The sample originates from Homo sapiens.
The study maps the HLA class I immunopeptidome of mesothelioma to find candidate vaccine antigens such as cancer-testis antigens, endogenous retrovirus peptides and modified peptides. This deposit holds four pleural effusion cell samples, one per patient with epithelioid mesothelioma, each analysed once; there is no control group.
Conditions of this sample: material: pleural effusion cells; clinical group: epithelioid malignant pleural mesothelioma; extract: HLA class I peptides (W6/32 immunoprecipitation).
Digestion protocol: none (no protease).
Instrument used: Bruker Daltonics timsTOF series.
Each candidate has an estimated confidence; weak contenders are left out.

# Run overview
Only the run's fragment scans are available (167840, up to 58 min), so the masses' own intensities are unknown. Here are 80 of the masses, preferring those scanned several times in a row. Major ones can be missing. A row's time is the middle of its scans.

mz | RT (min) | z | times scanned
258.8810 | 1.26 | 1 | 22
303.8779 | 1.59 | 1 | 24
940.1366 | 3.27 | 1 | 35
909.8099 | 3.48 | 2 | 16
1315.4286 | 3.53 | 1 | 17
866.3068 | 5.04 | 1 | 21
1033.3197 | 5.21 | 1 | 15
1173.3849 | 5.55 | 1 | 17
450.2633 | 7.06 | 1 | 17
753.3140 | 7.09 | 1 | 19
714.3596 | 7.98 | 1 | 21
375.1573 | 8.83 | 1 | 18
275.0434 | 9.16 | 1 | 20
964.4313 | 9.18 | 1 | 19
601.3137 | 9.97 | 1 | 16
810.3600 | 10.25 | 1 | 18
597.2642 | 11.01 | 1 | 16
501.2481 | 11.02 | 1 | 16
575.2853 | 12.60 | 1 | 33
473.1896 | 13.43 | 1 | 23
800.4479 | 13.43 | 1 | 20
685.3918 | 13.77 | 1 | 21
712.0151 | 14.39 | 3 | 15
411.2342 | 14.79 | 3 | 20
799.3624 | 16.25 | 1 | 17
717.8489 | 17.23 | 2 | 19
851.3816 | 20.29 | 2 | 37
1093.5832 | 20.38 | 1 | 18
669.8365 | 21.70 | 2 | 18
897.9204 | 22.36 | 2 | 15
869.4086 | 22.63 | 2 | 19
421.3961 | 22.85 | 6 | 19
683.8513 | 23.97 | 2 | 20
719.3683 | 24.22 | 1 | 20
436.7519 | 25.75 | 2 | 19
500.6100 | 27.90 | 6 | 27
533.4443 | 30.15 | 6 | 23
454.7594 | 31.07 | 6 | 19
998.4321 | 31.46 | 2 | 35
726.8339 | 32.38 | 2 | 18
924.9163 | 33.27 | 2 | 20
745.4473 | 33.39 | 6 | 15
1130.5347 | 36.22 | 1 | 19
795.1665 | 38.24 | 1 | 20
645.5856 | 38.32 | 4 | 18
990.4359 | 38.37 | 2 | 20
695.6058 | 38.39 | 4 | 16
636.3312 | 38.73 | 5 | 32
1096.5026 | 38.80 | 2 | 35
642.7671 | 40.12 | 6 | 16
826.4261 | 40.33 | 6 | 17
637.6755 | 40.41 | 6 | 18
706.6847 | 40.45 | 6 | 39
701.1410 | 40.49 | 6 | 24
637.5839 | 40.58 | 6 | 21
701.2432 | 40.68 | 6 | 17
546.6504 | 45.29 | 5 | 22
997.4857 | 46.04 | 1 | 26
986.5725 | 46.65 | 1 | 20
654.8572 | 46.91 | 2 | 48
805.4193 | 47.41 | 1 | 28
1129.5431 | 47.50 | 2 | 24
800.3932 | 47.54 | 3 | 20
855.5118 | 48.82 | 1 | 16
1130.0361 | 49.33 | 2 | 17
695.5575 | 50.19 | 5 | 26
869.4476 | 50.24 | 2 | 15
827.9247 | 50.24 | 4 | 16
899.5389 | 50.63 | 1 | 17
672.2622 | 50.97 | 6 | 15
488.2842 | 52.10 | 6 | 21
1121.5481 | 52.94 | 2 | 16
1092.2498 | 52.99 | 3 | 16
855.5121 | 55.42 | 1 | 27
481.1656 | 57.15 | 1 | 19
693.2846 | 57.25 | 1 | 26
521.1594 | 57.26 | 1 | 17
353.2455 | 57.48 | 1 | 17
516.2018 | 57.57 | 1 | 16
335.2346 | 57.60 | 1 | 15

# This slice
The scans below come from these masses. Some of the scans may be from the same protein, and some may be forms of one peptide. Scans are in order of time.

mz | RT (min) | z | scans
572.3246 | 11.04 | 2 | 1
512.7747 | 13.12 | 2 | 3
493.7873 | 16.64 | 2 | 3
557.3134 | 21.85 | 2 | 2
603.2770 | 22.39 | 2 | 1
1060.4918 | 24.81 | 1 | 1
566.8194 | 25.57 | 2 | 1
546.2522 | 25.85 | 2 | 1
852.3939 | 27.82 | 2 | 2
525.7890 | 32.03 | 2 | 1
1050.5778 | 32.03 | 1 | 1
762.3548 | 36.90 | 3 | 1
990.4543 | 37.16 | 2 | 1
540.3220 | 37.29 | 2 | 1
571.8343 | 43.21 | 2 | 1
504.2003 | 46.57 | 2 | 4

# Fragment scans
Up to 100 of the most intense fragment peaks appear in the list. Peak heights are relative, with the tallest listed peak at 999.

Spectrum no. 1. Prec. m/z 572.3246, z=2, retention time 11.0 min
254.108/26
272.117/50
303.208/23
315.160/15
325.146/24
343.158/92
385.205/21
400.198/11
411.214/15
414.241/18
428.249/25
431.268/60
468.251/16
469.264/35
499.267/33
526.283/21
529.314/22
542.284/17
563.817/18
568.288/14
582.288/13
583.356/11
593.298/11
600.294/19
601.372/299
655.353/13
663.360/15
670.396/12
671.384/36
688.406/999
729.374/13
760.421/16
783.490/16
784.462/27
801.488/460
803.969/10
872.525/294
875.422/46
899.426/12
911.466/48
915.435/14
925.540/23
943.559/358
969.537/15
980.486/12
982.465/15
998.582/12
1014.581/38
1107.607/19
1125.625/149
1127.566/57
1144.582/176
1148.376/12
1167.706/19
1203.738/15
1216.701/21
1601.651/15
Identified fragments: {"y2": 303.208, "y3": 431.268, "y5": 601.372, "y6": 688.406, "y7": 801.488, "y8": 872.525, "y9": 943.559, "y10": 1014.581, "b3": 272.117, "b4": 343.158, "b7": 600.294, "b10": 969.537, "y3-NH3": 414.241, "y6-H2O": 670.396, "y6-NH3": 671.384, "y7-NH3": 784.462, "y8-NH3^2": 428.249, "y9-H2O": 925.540, "b3-H2O": 254.108, "b4-H2O": 325.146, "b7-H2O": 582.288, "a4": 315.160, "prec-NH3^2": 563.817}
Top candidate: EAAAISGLQKR
Probability correct: 0.99

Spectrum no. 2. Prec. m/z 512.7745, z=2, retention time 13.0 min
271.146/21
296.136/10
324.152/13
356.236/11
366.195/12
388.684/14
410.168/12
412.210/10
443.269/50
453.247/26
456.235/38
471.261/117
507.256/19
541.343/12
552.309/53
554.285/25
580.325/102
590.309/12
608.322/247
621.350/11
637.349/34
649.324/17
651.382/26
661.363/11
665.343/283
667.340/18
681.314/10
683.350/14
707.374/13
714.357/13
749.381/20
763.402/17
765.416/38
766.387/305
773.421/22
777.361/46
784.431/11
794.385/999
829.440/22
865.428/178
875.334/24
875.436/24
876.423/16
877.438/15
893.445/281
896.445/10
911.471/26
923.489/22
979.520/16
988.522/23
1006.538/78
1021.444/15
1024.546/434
Identified fragments: {"y5": 554.285, "b2": 271.146, "b4": 471.261, "b5": 608.322, "b6": 665.343, "b7": 794.385, "b8": 893.445, "b4-H2O": 453.247, "b5-H2O": 590.309, "b7-NH3": 777.361, "b7-H2O^2": 388.684, "b8-H2O": 875.436, "b8-NH3": 876.423, "a3": 356.236, "a4": 443.269, "a5": 580.325, "a6": 637.349, "a7": 766.387, "prec": 1024.546, "b8-NH3 13C": 877.438}
Top candidate: NRISHGEVL
Probability correct: 0.99

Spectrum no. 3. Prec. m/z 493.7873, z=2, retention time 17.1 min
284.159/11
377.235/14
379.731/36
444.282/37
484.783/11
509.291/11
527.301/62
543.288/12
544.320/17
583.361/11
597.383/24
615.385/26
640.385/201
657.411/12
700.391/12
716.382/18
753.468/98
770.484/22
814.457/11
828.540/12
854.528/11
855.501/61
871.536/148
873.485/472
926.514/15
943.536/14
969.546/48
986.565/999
Identified fragments: {"y4": 444.282, "y6": 657.411, "y7": 770.484, "y8": 871.536, "b5": 543.288, "b8": 855.501, "y5-NH3": 583.361, "y6-NH3": 640.385, "y7-NH3": 753.468, "y7-NH3^2": 377.235, "y8-NH3": 854.528, "prec-H2O^2": 484.783, "prec": 986.565}
Top candidate: DTIGRVGRL
Probability correct: 0.99

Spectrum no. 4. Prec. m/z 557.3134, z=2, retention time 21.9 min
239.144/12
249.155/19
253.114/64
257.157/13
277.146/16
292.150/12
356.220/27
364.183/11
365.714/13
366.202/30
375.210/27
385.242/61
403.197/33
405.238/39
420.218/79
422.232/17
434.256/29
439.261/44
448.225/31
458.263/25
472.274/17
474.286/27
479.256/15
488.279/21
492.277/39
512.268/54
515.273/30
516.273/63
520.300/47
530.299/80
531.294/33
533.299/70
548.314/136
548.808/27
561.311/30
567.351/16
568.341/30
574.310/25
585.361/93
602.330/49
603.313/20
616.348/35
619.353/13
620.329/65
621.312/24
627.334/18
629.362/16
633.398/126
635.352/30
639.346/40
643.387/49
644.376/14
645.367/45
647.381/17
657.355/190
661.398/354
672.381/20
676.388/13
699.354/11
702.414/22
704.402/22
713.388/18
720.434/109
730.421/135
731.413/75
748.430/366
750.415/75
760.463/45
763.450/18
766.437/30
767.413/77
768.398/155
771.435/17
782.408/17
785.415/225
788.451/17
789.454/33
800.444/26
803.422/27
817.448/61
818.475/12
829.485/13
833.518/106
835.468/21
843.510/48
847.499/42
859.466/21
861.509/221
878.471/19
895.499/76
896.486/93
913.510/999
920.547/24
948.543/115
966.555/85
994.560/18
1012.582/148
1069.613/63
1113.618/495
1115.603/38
Identified fragments: {"y2": 253.114, "y3": 366.202, "y5": 657.355, "y6": 785.415, "y7": 913.510, "y8": 1012.582, "b5": 585.361, "b6": 748.430, "b7": 861.509, "b8": 948.543, "y5-H2O": 639.346, "y6-H2O": 767.413, "y6-NH3": 768.398, "y7-H2O": 895.499, "y7-NH3": 896.486, "y8-H2O": 994.560, "b4-H2O": 439.261, "b5-H2O": 567.351, "b5-NH3": 568.341, "b6-H2O": 730.421, "b6-NH3": 731.413, "b6-H2O^2": 365.714, "b7-H2O": 843.510, "a6": 720.434, "a7": 833.518, "a8": 920.547, "prec-H2O^2": 548.314, "prec-NH3^2": 548.808, "prec": 1113.618, "internal-KQ": 257.157, "internal-YLS": 364.183, "internal-QKY": 420.218, "internal-KYLS": 492.277, "internal-QKYL": 533.299}
Top candidate: TVKQKYLSF
Probability correct: 0.99

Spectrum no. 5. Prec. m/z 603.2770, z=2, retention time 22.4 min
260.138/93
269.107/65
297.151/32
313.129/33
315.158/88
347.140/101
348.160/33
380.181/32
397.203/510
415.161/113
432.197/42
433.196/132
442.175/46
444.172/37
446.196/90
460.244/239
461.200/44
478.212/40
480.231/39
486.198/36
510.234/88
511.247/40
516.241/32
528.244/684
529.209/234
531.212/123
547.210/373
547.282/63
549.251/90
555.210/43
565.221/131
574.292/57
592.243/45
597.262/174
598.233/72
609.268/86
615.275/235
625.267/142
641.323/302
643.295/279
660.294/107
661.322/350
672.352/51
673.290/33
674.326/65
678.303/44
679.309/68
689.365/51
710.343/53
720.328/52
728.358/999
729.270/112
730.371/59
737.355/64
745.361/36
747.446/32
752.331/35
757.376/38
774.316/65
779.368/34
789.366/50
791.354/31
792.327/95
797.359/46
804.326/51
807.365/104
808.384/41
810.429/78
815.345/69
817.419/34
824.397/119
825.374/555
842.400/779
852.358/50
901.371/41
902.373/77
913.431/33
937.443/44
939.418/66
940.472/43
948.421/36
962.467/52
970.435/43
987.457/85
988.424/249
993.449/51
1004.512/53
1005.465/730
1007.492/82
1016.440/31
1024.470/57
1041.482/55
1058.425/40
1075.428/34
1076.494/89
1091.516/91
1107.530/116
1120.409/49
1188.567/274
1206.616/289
Identified fragments: {"y2": 269.107, "y3": 397.203, "y4": 528.244, "y5": 641.323, "y6": 728.358, "y7": 842.400, "y8": 1005.465, "y9": 1076.494, "b5": 565.221, "b6": 678.303, "b8": 937.443, "b9": 1024.470, "y3-NH3": 380.181, "y4-H2O": 510.234, "y6-H2O": 710.343, "y7-H2O": 824.397, "y7-NH3": 825.374, "y8-H2O": 987.457, "y8-NH3": 988.424, "b5-H2O": 547.210, "b6-H2O": 660.294, "b7-NH3": 792.327, "internal-MK": 260.138, "internal-NSL-H2O": 297.151, "internal-NSL": 315.158, "internal-NSLM": 446.196}
Top candidate: EAYNSLMKSY
Probability correct: 0.99

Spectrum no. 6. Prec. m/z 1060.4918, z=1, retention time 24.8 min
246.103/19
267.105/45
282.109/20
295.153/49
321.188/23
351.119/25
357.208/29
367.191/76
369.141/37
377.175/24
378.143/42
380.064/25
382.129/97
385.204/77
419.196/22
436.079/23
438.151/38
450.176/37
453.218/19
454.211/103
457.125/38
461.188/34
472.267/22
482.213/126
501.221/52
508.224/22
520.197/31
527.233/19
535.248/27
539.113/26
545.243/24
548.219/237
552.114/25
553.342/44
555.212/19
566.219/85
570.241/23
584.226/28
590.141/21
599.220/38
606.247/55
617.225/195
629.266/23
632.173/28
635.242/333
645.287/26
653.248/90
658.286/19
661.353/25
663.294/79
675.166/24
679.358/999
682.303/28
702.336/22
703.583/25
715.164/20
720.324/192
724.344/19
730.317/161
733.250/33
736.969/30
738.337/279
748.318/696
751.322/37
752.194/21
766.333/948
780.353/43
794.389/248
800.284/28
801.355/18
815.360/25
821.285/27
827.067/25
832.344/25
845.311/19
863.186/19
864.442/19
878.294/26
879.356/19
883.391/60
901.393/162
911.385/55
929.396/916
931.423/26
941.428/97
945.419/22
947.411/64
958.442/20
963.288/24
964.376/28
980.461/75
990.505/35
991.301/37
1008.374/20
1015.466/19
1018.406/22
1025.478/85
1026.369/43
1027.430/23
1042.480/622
Identified fragments: {"y6": 679.358, "y7": 794.389, "y8": 931.423, "b2": 267.105, "b3": 382.129, "b5": 566.219, "b6": 653.248, "b7": 766.333, "b8": 929.396, "y6-H2O": 661.353, "b4-H2O": 461.188, "b5-H2O": 548.219, "b6-H2O": 635.242, "b7-H2O": 748.318, "b8-H2O": 911.385, "a7": 738.337, "a8": 901.393, "prec-H2O": 1042.480, "internal-PSSI": 385.204}
Top candidate: EHDPSSIYL
Probability correct: 0.99

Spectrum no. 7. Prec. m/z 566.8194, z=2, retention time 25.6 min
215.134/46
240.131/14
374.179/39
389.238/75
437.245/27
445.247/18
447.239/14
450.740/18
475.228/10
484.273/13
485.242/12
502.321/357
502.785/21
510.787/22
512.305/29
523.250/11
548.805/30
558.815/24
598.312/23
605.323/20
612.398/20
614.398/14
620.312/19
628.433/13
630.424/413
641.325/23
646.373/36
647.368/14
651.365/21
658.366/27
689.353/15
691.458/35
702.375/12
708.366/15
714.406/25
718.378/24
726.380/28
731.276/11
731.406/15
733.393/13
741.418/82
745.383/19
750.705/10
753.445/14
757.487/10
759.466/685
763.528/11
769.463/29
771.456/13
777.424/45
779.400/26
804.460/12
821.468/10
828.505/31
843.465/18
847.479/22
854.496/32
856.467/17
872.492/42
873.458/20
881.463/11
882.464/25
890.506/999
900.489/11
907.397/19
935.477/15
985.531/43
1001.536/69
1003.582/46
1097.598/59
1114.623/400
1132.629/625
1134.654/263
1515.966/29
Identified fragments: {"y3": 389.238, "y4": 502.321, "y5": 630.424, "y6": 759.466, "y7": 890.506, "y8": 1003.582, "b3": 374.179, "b7": 900.489, "b7^2": 450.740, "b8": 1001.536, "y7-H2O": 872.492, "y7-NH3^2": 437.245, "b6-H2O": 726.380, "b7-H2O": 882.464, "a2": 215.134, "prec": 1132.629}
Top candidate: EIMEKLRTI
Probability correct: 0.99

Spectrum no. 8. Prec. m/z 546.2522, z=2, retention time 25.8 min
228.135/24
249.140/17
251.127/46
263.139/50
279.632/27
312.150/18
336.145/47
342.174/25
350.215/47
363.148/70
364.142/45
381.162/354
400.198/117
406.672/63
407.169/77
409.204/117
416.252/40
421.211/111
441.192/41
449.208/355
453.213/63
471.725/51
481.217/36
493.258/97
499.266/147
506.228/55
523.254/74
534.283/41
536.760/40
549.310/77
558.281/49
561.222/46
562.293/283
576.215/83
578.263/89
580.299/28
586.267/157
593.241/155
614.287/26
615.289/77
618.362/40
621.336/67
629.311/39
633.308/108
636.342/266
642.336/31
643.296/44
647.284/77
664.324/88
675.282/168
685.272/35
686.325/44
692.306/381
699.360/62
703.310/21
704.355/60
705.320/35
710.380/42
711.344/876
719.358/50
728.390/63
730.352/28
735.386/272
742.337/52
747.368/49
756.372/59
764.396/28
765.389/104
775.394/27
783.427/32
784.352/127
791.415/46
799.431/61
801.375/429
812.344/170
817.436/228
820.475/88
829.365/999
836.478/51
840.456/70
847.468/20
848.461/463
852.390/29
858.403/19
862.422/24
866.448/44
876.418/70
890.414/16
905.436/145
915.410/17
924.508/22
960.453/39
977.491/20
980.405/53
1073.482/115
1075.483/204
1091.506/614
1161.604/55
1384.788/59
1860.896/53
Identified fragments: {"y2": 263.139, "y3": 400.198, "y4": 499.266, "y5": 614.287, "y6": 711.344, "y8^2": 453.213, "b3": 381.162, "b5": 593.241, "b6": 692.306, "b7": 829.365, "b8^2": 471.725, "b3-H2O": 363.148, "a7": 801.375, "prec": 1091.506, "internal-PDV": 312.150, "internal-VHI": 350.215, "internal-GHPD": 407.169, "internal-HPDV": 449.208, "internal-PDVHI": 562.293}
Top candidate: WGHPDVHIM
Probability correct: 0.99

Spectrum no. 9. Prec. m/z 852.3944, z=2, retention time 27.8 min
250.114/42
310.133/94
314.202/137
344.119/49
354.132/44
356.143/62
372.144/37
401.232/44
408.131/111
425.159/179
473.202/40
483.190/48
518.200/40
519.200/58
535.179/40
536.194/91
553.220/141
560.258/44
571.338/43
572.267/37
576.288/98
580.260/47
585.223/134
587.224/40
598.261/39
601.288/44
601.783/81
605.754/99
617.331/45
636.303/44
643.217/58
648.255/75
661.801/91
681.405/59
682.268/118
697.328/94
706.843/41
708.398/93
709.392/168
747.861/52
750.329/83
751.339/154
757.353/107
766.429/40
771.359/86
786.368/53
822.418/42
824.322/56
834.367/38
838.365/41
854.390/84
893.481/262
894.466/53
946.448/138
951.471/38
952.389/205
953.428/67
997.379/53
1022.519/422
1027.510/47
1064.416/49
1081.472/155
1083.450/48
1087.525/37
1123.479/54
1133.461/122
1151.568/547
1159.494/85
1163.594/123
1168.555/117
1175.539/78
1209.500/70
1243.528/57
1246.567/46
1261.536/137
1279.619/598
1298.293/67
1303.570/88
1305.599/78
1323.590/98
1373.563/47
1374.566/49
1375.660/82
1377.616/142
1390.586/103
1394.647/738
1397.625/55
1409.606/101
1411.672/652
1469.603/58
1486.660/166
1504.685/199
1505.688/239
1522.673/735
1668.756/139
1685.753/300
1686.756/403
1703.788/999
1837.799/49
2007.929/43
Identified fragments: {"y2": 310.133, "y3": 425.159, "y4": 553.220, "y5": 682.268, "y9": 1133.461, "y10": 1246.567, "y11": 1303.570, "y12": 1390.586, "b3": 314.202, "b4": 401.232, "b6": 571.338, "b7": 708.398, "b9": 893.481, "b10": 1022.519, "b11": 1151.568, "b11^2": 576.288, "b12": 1279.619, "b13": 1394.647, "b14": 1522.673, "y3-NH3": 408.131, "y4-NH3": 536.194, "y12-NH3": 1373.563, "y13-NH3": 1486.660, "b13-NH3": 1377.616, "b14-H2O": 1504.685, "b14-NH3": 1505.688, "prec": 1703.788, "internal-QDQ": 372.144, "y12-NH3 13C": 1374.566}
Top candidate: SLLSGLHGQEEQDQY
Probability correct: 0.99

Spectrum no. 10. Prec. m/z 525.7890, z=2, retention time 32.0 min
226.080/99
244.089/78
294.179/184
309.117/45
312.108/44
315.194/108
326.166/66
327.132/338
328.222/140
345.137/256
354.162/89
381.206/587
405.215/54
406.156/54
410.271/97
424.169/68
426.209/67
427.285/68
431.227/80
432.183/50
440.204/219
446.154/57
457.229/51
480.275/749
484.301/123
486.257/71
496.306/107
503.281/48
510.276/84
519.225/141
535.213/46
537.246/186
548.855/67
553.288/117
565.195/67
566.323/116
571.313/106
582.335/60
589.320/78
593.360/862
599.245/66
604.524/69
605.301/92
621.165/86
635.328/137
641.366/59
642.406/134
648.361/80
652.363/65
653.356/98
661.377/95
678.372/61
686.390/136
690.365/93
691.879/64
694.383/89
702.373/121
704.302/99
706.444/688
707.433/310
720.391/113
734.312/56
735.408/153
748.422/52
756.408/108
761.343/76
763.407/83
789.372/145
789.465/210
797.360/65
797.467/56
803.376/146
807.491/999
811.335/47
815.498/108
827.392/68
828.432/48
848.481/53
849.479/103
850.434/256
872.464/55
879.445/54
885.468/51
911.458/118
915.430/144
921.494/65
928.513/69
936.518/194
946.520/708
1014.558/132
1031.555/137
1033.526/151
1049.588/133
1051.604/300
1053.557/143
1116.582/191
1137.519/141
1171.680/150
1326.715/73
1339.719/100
Identified fragments: {"y2": 294.179, "y3": 381.206, "y4": 480.275, "y5": 593.360, "y6": 706.444, "y7": 807.491, "y8": 936.518, "b2": 244.089, "b3": 345.137, "b5": 571.313, "y7-H2O": 789.465, "b2-H2O": 226.080, "b3-H2O": 327.132, "b4-H2O": 440.204, "b5-H2O": 553.288, "b6-H2O": 652.363, "b6-NH3": 653.356, "internal-VSK": 315.194, "internal-TLI": 328.222, "internal-TLIV": 427.285}
Top candidate: NETLIVSKF
Probability correct: 0.99

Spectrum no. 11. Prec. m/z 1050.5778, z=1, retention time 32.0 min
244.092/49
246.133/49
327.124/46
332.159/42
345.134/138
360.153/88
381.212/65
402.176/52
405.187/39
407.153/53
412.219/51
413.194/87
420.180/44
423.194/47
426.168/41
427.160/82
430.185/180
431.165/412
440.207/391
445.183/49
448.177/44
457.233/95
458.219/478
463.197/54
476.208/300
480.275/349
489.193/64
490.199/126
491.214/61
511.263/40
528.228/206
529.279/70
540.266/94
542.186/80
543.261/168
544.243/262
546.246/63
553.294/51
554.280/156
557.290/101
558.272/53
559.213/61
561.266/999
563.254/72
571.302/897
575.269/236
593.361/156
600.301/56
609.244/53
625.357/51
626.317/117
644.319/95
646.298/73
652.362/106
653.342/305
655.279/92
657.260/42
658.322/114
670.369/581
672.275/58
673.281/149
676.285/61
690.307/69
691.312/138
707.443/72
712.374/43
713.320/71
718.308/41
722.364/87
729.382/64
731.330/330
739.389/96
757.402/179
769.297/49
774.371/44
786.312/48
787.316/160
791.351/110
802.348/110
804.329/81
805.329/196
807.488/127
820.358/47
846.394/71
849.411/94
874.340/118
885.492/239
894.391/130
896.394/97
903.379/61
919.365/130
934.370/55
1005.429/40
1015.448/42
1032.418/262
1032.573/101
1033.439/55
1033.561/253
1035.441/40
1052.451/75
The same neutral mass as scan 10, at another charge and at about the same time. Shared peaks include that scan's b2, b3, b5, y3, y4, y5 and y7.
Identified fragments: {"y3": 381.212, "y4": 480.275, "y5": 593.361, "y7": 807.488, "b2": 244.092, "b3": 345.134, "b4": 458.219, "b5": 571.302, "b6": 670.369, "b7": 757.402, "b8": 885.492, "b4-H2O": 440.207, "b5-H2O": 553.294, "b5-NH3": 554.280, "b6-H2O": 652.362, "b6-NH3": 653.342, "b7-H2O": 739.389, "prec-H2O": 1032.573}
Top candidate: NETLIVSKF
Probability correct: 0.99
Likely interfering peptide: MVEEPSMNL [z=1] - b3 360.153, b4 489.193, y5 561.266, b6 673.281, y6 690.307

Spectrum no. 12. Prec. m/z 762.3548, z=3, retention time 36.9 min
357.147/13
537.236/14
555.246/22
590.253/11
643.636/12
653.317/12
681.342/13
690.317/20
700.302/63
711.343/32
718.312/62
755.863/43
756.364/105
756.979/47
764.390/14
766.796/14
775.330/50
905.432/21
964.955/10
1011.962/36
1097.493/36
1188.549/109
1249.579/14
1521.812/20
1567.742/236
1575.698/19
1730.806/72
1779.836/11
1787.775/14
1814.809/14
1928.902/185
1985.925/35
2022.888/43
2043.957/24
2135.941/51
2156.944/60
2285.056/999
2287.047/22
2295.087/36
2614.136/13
Identified fragments: {"y6": 711.343, "y8": 905.432, "y10": 1188.549, "y13^2": 755.863, "y14": 1567.742, "y15": 1730.806, "y17": 1928.902, "y17^2": 964.955, "y18": 1985.925, "y21": 2156.944, "b6": 357.147, "b8": 555.246, "b9": 718.312, "b10": 775.330, "b13": 1097.493, "b21": 2022.888, "b21^2": 1011.962, "y16-NH3": 1814.809, "b8-H2O": 537.236, "b9-H2O": 700.302, "a9": 690.317, "prec-H2O^3": 756.364, "prec": 2285.056}
Top candidate: AGGGGGPTYGPPQPWGHPDVHIM
Probability correct: 0.99

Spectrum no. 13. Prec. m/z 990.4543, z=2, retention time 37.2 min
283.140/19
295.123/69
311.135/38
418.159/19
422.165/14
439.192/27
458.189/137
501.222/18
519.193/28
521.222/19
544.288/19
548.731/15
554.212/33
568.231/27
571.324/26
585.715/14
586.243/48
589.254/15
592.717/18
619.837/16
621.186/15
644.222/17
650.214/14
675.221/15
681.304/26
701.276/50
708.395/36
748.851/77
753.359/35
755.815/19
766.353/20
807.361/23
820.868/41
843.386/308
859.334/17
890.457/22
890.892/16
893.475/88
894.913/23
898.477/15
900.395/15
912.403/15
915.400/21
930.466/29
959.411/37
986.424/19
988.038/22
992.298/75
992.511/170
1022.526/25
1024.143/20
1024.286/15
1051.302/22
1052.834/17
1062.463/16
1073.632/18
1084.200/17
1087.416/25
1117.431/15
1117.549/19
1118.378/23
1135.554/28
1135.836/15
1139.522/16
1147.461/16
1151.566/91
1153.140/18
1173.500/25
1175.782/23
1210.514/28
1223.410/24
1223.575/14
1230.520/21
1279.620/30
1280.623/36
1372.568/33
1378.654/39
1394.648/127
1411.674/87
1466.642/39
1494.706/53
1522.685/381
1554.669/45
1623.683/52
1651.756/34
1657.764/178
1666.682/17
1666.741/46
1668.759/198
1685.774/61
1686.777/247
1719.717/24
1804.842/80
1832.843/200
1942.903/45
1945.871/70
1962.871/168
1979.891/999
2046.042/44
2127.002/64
Relative to scan 9, the neutral mass is about 276.12 Da heavier. The peaks in common include scan 9's b7, b9, b10, b11, b12, b13 and b14. Moved by the same mass: scan 9's y2 to 586.243 (y4 here), y3 to 701.276 (y5 here), y12 to 1666.682 (y14 here).
Identified fragments: {"y2": 295.123, "y3": 458.189, "y4": 586.243, "y5": 701.276, "y8": 1087.416, "y14": 1666.682, "b7": 708.395, "b9": 893.475, "b10": 1022.526, "b11": 1151.566, "b12": 1279.620, "b13": 1394.648, "b14": 1522.685, "b15": 1685.774, "b15^2": 843.386, "b16": 1832.843, "y4-H2O": 568.231, "b14-NH3^2": 753.359, "b15-NH3": 1668.759, "a14": 1494.706, "a15": 1657.764, "a16": 1804.842, "prec": 1979.891, "internal-QYF": 439.192, "b12 13C": 1280.623}
Top candidate: SLLSGLHGQEEQDQYFE
Probability correct: 0.99

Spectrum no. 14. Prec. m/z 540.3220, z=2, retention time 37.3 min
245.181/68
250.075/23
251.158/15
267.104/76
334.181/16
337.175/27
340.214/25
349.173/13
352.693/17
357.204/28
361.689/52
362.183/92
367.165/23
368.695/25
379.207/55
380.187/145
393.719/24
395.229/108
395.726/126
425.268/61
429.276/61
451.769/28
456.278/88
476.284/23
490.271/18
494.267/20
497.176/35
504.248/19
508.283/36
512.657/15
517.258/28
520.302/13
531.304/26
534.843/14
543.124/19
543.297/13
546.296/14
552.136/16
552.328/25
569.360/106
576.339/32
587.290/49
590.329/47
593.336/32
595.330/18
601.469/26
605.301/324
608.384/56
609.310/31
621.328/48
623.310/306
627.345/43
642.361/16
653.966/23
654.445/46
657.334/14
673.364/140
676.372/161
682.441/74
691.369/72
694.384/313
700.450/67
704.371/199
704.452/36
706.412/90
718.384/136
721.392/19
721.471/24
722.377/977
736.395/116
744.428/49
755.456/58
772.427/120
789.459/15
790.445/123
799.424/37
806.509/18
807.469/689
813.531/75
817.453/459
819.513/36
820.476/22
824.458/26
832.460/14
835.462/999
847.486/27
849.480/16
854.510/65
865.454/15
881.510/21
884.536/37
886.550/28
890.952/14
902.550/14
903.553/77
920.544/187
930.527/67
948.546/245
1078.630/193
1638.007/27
Identified fragments: {"y2": 245.181, "y6": 700.450, "y7": 813.531, "b2": 267.104, "b3": 380.187, "b4": 508.283, "b5": 623.310, "b6": 722.377, "b6^2": 361.689, "b7": 835.462, "b8": 948.546, "y6-H2O": 682.441, "b3-H2O": 362.183, "b4-H2O": 490.271, "b5-H2O": 605.301, "b6-H2O": 704.371, "b6-H2O^2": 352.693, "b7-H2O": 817.453, "b8-H2O": 930.527, "a6": 694.384, "a7": 807.469, "a8": 920.544, "prec-H2O^2": 531.304, "internal-LKD": 357.204, "internal-LKDV": 456.278, "internal-HLKD": 494.267}
Top candidate: EHLKDVILL
Probability correct: 0.99

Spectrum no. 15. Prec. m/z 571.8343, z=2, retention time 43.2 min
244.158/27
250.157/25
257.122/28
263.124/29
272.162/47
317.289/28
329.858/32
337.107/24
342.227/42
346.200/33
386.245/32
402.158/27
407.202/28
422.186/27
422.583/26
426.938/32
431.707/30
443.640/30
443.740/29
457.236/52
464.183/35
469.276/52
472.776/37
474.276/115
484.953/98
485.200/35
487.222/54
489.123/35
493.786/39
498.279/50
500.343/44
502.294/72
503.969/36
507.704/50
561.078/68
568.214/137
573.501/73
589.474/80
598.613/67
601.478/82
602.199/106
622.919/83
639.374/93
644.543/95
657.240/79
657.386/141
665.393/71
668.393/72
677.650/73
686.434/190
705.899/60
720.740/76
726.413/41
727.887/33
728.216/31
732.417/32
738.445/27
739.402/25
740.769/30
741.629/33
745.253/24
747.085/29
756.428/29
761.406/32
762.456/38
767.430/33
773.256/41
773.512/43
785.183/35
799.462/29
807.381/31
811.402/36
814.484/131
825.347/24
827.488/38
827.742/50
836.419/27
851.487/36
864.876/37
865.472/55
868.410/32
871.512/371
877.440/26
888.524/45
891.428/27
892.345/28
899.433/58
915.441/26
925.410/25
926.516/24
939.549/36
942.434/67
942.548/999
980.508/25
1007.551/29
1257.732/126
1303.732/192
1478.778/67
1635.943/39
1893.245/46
Identified fragments: {"y3": 474.276, "y5": 686.434, "y6": 814.484, "y7": 871.512, "y8": 942.548, "b3": 272.162, "b5": 457.236, "a3": 244.158, "internal-AGQ": 257.122}
Top candidate: TVAGQIVLRW
Probability correct: 0.98

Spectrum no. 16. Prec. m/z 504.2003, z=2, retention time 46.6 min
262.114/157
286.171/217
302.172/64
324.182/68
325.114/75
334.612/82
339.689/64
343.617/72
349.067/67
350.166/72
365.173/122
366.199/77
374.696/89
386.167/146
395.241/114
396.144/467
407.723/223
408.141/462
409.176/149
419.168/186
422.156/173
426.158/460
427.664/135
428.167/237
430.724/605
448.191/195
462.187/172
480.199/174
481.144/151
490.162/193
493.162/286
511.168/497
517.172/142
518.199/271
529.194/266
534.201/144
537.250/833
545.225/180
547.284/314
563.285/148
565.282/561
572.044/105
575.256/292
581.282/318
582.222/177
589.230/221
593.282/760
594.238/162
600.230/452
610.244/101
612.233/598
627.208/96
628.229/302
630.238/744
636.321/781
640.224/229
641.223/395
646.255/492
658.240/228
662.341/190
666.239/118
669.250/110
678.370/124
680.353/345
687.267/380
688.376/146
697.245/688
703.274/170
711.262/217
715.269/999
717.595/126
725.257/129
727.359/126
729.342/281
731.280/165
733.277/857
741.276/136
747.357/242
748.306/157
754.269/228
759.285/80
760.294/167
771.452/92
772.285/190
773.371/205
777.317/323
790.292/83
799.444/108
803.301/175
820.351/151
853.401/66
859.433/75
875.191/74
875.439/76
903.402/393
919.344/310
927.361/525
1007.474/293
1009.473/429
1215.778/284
Identified fragments: none
Top candidate: unknown

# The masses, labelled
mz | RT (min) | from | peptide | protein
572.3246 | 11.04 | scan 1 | EAAAISGLQKR | HEATR5B
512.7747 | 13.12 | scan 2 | NRISHGEVL | SRRT
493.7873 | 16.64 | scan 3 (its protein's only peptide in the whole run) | DTIGRVGRL | OSBPL7 (rests on one peptide)
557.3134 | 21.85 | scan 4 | TVKQKYLSF | PAK2
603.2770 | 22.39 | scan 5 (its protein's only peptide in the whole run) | EAYNSLMKSY | LRPPRC (rests on one peptide)
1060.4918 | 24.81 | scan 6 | EHDPSSIYL | HEATR5B
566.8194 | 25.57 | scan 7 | EIMEKLRTI | PAK2
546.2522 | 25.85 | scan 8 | WGHPDVHIM | SRRT
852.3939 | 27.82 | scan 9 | SLLSGLHGQEEQDQY | B4GAT1
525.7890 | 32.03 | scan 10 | NETLIVSKF | WDR77
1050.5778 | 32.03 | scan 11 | NETLIVSKF | WDR77
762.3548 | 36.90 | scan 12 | AGGGGGPTYGPPQPWGHPDVHIM | SRRT
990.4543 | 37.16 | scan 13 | SLLSGLHGQEEQDQYFE | B4GAT1
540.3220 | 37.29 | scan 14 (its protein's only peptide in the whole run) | EHLKDVILL | TMEM208 (rests on one peptide)
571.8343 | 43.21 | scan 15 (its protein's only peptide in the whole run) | TVAGQIVLRW | SLC7A8 (rests on one peptide)
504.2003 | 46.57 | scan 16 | unassigned | -

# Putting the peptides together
- Scans 1 and 6: 2 peptides of HEAT repeat-containing protein 5B (HEATR5B, Q9P2D3). These scans cover residues 754-762 and 1551-1561 of its 2071 residues.
- Scans 2, 8 and 12: 3 peptides of Serrate RNA effector molecule homolog (SRRT, Q9BXP5). These scans cover residues 101-123 and 652-660 of its 876 residues.
- Scans 4 and 7: 2 peptides of Serine/threonine-protein kinase PAK 2 (PAK2, Q13177). These scans cover residues 134-142 and 231-239 of its 524 residues.
- Scans 9 and 13: 2 peptides of Beta-1,4-glucuronyltransferase 1 (B4GAT1, O43505). These scans cover residues 31-47 of its 415 residues.